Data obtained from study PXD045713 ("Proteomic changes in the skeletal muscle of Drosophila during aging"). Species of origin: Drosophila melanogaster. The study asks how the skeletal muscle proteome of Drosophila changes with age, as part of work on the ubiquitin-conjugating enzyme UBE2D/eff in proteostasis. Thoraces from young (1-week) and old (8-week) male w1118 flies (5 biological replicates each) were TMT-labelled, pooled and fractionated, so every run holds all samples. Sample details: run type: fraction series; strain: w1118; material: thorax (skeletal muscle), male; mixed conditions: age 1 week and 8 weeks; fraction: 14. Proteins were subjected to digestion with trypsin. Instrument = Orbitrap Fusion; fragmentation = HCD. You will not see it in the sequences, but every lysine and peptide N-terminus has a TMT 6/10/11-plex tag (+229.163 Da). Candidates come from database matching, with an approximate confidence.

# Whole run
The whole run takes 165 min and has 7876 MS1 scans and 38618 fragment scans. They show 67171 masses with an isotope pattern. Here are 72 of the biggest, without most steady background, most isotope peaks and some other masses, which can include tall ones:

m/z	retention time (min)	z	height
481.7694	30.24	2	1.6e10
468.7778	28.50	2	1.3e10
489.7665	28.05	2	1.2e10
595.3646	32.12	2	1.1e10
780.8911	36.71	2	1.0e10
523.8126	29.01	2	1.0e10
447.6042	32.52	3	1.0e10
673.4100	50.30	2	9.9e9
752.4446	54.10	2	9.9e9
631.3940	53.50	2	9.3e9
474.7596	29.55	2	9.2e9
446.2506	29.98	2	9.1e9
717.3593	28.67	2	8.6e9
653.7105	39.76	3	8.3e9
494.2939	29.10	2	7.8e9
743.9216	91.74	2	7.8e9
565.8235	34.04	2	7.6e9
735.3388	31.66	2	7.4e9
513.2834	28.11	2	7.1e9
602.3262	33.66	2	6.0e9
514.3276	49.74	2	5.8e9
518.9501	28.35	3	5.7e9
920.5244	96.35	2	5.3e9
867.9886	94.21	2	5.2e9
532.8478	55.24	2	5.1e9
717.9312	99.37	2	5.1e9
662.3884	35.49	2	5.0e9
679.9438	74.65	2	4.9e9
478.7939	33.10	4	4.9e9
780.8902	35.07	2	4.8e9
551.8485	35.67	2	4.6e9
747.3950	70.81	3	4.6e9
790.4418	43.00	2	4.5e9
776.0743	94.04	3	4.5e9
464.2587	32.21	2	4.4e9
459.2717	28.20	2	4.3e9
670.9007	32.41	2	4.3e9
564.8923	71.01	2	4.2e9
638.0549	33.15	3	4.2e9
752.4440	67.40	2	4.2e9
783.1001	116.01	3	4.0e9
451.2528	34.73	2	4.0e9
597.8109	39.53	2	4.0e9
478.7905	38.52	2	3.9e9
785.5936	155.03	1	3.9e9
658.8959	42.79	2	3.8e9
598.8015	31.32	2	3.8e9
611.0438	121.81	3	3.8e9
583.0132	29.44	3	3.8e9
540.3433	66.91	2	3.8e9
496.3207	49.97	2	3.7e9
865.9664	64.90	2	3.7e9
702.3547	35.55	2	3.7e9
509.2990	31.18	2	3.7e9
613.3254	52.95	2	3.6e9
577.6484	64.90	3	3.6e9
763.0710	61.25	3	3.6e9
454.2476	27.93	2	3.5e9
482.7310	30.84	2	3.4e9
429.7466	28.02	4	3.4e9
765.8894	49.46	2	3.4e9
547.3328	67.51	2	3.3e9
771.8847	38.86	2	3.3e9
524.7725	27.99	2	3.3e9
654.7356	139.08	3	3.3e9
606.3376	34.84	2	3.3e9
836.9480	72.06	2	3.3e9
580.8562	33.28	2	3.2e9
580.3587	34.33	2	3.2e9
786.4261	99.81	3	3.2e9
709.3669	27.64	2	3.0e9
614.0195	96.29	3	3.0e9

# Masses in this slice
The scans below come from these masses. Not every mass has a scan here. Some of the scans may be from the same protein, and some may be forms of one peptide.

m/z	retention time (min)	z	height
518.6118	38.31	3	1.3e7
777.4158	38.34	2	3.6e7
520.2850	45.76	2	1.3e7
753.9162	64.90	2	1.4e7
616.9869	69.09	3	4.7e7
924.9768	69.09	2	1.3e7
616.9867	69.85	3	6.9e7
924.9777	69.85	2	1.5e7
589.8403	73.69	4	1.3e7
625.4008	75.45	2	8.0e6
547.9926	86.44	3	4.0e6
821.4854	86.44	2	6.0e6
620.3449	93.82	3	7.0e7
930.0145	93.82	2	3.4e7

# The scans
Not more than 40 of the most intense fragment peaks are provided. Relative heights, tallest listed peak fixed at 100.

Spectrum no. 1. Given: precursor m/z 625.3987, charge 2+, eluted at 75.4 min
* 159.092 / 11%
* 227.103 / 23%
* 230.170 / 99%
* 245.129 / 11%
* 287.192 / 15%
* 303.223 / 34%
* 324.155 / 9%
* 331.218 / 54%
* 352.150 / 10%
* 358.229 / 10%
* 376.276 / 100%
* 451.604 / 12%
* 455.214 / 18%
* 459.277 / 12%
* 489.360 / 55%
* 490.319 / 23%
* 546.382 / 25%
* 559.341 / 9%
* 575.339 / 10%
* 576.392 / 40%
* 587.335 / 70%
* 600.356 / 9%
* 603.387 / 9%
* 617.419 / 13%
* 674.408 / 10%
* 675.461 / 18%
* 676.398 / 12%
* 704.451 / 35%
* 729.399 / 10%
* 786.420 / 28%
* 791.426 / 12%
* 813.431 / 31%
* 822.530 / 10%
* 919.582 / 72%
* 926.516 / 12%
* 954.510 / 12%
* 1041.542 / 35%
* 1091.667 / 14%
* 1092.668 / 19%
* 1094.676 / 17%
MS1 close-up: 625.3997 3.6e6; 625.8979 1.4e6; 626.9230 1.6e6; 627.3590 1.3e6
Best match: TPFVSLK (99%)
Labelled peaks: 230.170 is intact tag | 303.223 is a1 | 331.218 is b1 | 376.276 is y1 | 489.360 is y2 | 575.339 is b3 | 576.392 is y3 | 674.408 is b4 | 675.461 is y4 | 822.530 is y5 | 919.582 is y6

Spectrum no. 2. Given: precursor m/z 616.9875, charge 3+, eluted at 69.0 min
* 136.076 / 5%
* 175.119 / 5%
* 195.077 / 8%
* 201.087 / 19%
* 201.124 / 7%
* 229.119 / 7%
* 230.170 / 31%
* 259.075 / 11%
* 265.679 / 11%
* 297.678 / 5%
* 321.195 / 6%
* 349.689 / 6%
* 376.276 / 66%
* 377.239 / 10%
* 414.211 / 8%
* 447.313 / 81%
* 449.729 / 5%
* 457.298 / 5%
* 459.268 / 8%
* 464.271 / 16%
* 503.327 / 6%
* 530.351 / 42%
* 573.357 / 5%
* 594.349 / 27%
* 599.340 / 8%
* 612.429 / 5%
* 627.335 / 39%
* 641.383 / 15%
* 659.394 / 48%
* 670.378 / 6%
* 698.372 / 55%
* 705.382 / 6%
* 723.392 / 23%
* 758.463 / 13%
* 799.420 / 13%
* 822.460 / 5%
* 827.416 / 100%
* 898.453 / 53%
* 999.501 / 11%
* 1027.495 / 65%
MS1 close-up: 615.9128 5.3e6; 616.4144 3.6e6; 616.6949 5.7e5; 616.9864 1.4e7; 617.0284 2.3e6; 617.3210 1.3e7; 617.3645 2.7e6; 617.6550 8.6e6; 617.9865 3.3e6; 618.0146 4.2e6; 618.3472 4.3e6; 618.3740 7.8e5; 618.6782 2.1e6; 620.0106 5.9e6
Best match: FSYAEAEVEM(+15.99)AK (99%)
Labelled peaks: 136.076 is immonium Y | 201.087 is internal AE | 201.124 is internal EV-CO | 229.119 is internal EV | 230.170 is intact tag | 265.679 is y3-CH4SO++ | 297.678 is y3++ | 376.276 is y1 | 377.239 is b1 | 447.313 is y2 | 464.271 is b2 | 530.351 is y3-CH4SO | 594.349 is y3 | 599.340 is a3 | 627.335 is b3 | 659.394 is y4-CH4SO | 670.378 is a4 | 698.372 is b4 | 705.382 is y4-H2O | 723.392 is y4 | 758.463 is y5-CH4SO | 799.420 is a5 | 822.460 is y5 | 827.416 is b5 | 898.453 is b6 | 999.501 is a7 | 1027.495 is b7

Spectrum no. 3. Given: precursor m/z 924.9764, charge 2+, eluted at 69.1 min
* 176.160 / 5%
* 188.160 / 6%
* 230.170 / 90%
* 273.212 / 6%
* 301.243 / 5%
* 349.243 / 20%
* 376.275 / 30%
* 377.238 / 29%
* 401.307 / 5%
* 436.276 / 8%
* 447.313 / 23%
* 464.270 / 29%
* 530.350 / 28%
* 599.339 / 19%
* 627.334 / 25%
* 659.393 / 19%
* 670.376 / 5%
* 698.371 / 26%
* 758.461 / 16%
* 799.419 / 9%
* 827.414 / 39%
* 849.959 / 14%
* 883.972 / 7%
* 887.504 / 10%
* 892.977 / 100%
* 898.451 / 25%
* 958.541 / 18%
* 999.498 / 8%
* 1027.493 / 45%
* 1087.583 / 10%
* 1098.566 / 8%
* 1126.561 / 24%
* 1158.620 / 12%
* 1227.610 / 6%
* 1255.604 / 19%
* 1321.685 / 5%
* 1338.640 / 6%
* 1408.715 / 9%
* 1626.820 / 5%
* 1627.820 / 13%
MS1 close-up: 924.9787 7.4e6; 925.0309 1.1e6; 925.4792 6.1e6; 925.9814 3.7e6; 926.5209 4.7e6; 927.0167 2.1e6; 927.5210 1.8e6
The same neutral mass as scan 2, at another charge and at about the same time. Recurring here: scan 2's b2, b3, b4, b5, b6, b7, y1 and y2.
Best match: FSYAEAEVEM(+15.99)AK (99%)
Labelled peaks: 230.170 is intact tag | 349.243 is a1 | 376.275 is y1 | 377.238 is b1 | 436.276 is a2 | 447.313 is y2 | 464.270 is b2 | 530.350 is y3-CH4SO | 599.339 is a3 | 627.334 is b3 | 659.393 is y4-CH4SO | 670.376 is a4 | 698.371 is b4 | 758.461 is y5-CH4SO | 799.419 is a5 | 827.414 is b5 | 887.504 is y6-CH4SO | 892.977 is p-CH4SO++ | 898.451 is b6 | 958.541 is y7-CH4SO | 999.498 is a7 | 1027.493 is b7 | 1087.583 is y8-CH4SO | 1098.566 is a8 | 1126.561 is b8 | 1158.620 is y9-CH4SO | 1227.610 is a9 | 1255.604 is b9 | 1321.685 is y10-CH4SO | 1338.640 is b10-CH4SO | 1408.715 is y11-CH4SO

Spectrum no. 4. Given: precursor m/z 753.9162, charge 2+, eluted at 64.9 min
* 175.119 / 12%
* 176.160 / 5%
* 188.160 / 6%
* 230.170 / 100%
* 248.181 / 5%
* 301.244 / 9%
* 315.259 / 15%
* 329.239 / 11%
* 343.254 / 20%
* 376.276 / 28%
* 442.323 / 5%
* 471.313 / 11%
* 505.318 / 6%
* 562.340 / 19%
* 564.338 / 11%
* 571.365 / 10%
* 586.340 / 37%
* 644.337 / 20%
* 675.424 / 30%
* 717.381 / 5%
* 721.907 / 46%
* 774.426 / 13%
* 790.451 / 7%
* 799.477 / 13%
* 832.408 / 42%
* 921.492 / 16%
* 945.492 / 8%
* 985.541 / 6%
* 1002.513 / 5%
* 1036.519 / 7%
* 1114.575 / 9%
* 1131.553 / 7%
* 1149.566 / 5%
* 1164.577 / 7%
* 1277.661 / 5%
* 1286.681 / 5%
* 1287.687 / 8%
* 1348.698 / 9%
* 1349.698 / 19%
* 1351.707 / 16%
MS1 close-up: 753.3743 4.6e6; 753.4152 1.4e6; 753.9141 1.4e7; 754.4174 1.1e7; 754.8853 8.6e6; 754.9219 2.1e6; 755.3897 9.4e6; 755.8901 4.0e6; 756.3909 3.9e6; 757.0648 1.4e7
Best match: LQDMDLGEK (99%)
Labelled peaks: 230.170 is intact tag | 315.259 is a1 | 343.254 is b1 | 376.276 is y1 | 471.313 is b2 | 505.318 is y2 | 562.340 is y3 | 586.340 is b3 | 675.424 is y4 | 717.381 is b4 | 790.451 is y5 | 832.408 is b5 | 921.492 is y6 | 945.492 is b6 | 1002.513 is b7 | 1036.519 is y7 | 1131.553 is b8 | 1164.577 is y8

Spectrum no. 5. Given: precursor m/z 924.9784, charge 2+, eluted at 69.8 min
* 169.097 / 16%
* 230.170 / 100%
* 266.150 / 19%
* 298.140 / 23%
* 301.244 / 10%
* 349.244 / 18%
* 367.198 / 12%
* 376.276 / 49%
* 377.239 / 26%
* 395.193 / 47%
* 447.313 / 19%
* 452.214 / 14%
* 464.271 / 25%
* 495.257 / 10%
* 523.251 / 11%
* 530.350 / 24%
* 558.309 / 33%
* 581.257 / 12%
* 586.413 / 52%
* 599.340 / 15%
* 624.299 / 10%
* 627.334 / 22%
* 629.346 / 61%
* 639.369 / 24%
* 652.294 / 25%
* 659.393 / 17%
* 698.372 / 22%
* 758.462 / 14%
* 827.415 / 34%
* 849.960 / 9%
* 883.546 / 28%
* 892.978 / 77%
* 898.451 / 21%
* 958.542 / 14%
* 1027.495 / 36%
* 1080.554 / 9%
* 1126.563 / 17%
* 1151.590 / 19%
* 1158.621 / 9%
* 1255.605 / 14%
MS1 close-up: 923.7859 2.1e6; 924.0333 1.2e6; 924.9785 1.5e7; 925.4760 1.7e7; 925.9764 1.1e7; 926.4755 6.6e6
Same neutral mass as scan 2, in a different charge state. Shared peaks include that scan's b2, b3, b4, b5, b6, b7, y1 and y2.
Best match: FSYAEAEVEM(+15.99)AK (99%)
Labelled peaks: 230.170 is intact tag | 349.244 is a1 | 376.276 is y1 | 377.239 is b1 | 447.313 is y2 | 464.271 is b2 | 530.350 is y3-CH4SO | 599.340 is a3 | 627.334 is b3 | 659.393 is y4-CH4SO | 698.372 is b4 | 758.462 is y5-CH4SO | 827.415 is b5 | 892.978 is p-CH4SO++ | 898.451 is b6 | 958.542 is y7-CH4SO | 1027.495 is b7 | 1126.563 is b8 | 1151.590 is y8 | 1158.621 is y9-CH4SO | 1255.605 is b9

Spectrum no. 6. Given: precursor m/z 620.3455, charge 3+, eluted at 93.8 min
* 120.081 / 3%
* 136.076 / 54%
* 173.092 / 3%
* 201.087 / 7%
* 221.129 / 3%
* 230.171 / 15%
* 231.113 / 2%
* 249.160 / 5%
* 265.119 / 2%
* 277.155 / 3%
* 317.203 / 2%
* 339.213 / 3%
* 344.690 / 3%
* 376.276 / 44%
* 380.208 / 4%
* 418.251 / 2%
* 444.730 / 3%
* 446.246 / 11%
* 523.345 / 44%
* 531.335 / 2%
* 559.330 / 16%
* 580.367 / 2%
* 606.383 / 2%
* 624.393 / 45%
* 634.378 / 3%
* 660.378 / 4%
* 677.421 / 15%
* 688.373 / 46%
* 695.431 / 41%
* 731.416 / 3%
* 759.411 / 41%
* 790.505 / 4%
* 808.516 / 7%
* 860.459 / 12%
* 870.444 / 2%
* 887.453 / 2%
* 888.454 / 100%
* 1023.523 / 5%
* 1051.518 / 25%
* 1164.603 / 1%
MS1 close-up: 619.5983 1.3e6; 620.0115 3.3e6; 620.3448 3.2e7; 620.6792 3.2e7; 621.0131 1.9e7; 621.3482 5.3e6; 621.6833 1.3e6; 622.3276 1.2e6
Best match: SELEAEYLATFK (99%)
Labelled peaks: 120.081 is immonium F | 136.076 is immonium Y | 173.092 is internal AT | 201.087 is internal EA | 230.171 is intact tag | 249.160 is internal YL-CO | 277.155 is internal YL | 317.203 is b1 | 339.213 is y4-H2O++ | 376.276 is y1 | 418.251 is a2 | 446.246 is b2 | 523.345 is y2 | 531.335 is a3 | 559.330 is b3 | 606.383 is y3-H2O | 624.393 is y3 | 660.378 is a4 | 677.421 is y4-H2O | 688.373 is b4 | 695.431 is y4 | 731.416 is a5 | 759.411 is b5 | 790.505 is y5-H2O | 808.516 is y5 | 860.459 is a6 | 870.444 is b6-H2O | 888.454 is b6 | 1023.523 is a7 | 1051.518 is b7 | 1164.603 is b8

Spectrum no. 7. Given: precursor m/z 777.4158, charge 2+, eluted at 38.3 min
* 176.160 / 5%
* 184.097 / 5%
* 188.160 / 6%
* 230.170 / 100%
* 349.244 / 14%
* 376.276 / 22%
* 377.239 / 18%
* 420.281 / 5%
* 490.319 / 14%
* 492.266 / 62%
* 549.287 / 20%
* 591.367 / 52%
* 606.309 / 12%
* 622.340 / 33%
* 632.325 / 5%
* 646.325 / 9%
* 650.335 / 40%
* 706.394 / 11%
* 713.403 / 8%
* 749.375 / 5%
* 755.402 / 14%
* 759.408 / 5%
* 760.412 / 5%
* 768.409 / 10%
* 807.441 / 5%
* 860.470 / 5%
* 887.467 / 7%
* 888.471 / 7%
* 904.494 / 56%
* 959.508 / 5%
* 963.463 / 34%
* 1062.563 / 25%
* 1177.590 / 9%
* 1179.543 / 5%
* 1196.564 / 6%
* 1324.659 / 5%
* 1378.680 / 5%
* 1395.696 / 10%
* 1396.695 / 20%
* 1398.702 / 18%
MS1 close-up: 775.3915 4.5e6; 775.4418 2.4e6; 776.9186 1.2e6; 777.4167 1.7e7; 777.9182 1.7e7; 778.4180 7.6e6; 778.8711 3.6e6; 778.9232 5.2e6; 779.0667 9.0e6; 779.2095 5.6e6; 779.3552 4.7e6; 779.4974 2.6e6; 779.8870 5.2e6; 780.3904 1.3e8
Best match: FDGTPTDTNK (99%)
Labelled peaks: 230.170 is intact tag | 349.244 is a1 | 376.276 is y1 | 377.239 is b1 | 490.319 is y2 | 492.266 is b2 | 549.287 is b3 | 591.367 is y3 | 622.340 is a4 | 632.325 is b4-H2O | 650.335 is b4 | 706.394 is y4 | 768.409 is p-H2O++ | 807.441 is y5 | 887.467 is y6-NH3 | 888.471 is y6-NH3 M+1 | 904.494 is y6 | 963.463 is b7 | 1062.563 is y8 | 1177.590 is y9

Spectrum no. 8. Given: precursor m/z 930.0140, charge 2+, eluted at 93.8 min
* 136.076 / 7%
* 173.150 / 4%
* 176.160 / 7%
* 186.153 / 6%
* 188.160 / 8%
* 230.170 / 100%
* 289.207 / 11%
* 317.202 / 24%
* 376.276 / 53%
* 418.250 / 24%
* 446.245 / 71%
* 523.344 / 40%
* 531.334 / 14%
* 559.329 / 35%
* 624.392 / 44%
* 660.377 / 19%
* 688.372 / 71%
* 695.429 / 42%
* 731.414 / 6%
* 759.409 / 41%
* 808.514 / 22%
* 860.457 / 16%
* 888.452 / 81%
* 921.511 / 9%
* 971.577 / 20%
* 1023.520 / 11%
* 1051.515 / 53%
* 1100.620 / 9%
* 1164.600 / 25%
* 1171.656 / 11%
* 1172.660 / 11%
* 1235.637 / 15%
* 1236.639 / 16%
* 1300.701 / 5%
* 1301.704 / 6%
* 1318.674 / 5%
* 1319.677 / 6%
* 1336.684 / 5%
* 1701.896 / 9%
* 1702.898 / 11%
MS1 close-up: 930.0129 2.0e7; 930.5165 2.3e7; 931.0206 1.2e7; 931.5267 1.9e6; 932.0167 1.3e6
Same neutral mass as scan 6, at another charge and at about the same time. Shared peaks include scan 6's b6, b7, b8, y1, y2, y3, y4 and y5.
Best match: SELEAEYLATFK (99%)
Labelled peaks: 136.076 is immonium Y | 230.170 is intact tag | 289.207 is a1 | 317.202 is b1 | 376.276 is y1 | 418.250 is a2 | 446.245 is b2 | 523.344 is y2 | 531.334 is a3 | 559.329 is b3 | 624.392 is y3 | 660.377 is a4 | 688.372 is b4 | 695.429 is y4 | 731.414 is a5 | 759.409 is b5 | 808.514 is y5 | 860.457 is a6 | 888.452 is b6 | 971.577 is y6 | 1023.520 is a7 | 1051.515 is b7 | 1100.620 is y7 | 1164.600 is b8 | 1171.656 is y8 | 1172.660 is y8 M+1 | 1235.637 is b9 | 1236.639 is b9 M+1 | 1300.701 is y9 | 1301.704 is y9 M+1 | 1318.674 is b10-H2O | 1319.677 is b10-H2O M+1 | 1336.684 is b10

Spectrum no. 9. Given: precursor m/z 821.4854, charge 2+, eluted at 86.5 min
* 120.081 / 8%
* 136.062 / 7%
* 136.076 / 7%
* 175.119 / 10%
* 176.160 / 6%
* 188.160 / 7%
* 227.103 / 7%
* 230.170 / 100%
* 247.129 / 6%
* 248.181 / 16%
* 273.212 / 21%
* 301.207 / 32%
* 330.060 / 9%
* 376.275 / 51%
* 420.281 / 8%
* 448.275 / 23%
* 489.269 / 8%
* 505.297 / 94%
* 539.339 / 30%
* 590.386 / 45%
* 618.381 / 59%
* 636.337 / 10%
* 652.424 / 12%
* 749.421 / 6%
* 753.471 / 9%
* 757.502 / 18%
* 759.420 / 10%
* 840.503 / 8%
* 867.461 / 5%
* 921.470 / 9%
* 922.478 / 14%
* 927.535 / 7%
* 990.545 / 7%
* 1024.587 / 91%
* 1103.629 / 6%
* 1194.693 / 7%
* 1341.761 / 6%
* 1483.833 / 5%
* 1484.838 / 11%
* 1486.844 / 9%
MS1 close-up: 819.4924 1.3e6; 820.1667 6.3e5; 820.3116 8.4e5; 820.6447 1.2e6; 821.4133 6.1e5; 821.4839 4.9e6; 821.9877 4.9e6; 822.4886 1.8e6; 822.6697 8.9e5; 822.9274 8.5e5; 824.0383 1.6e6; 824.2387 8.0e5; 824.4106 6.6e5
Best match: AFGIPSSTLYK (99%)
Labelled peaks: 120.081 is immonium F | 136.076 is immonium Y | 230.170 is intact tag | 273.212 is a1 | 301.207 is b1 | 376.275 is y1 | 420.281 is a2 | 448.275 is b2 | 505.297 is b3 | 539.339 is y2 | 590.386 is a4 | 618.381 is b4 | 652.424 is y3 | 753.471 is y4 | 840.503 is y5 | 927.535 is y6 | 990.545 is b8 | 1024.587 is y7 | 1103.629 is b9 | 1194.693 is y9 | 1341.761 is y10

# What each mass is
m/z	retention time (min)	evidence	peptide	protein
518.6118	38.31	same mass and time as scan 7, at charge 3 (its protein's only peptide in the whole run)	FDGTPTDTNK	Gs2 (rests on one peptide)
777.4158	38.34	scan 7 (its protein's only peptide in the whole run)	FDGTPTDTNK	Gs2 (rests on one peptide)
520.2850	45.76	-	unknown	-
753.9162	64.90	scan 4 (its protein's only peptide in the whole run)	LQDMDLGEK	Nup37 (rests on one peptide)
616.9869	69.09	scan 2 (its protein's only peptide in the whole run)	FSYAEAEVEM(+15.99)AK	NdufV3 (rests on one peptide)
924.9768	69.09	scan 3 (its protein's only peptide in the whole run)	FSYAEAEVEM(+15.99)AK	NdufV3 (rests on one peptide)
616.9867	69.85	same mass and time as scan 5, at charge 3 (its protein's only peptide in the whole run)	FSYAEAEVEM(+15.99)AK	NdufV3 (rests on one peptide)
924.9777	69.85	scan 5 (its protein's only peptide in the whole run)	FSYAEAEVEM(+15.99)AK	NdufV3 (rests on one peptide)
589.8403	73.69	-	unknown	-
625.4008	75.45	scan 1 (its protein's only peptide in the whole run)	TPFVSLK	fipi (rests on one peptide)
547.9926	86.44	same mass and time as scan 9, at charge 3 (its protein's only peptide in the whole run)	AFGIPSSTLYK	psq (rests on one peptide)
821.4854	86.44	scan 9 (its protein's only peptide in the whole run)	AFGIPSSTLYK	psq (rests on one peptide)
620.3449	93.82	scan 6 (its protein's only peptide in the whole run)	SELEAEYLATFK	Snx6 (rests on one peptide)
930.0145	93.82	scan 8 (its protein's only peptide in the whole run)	SELEAEYLATFK	Snx6 (rests on one peptide)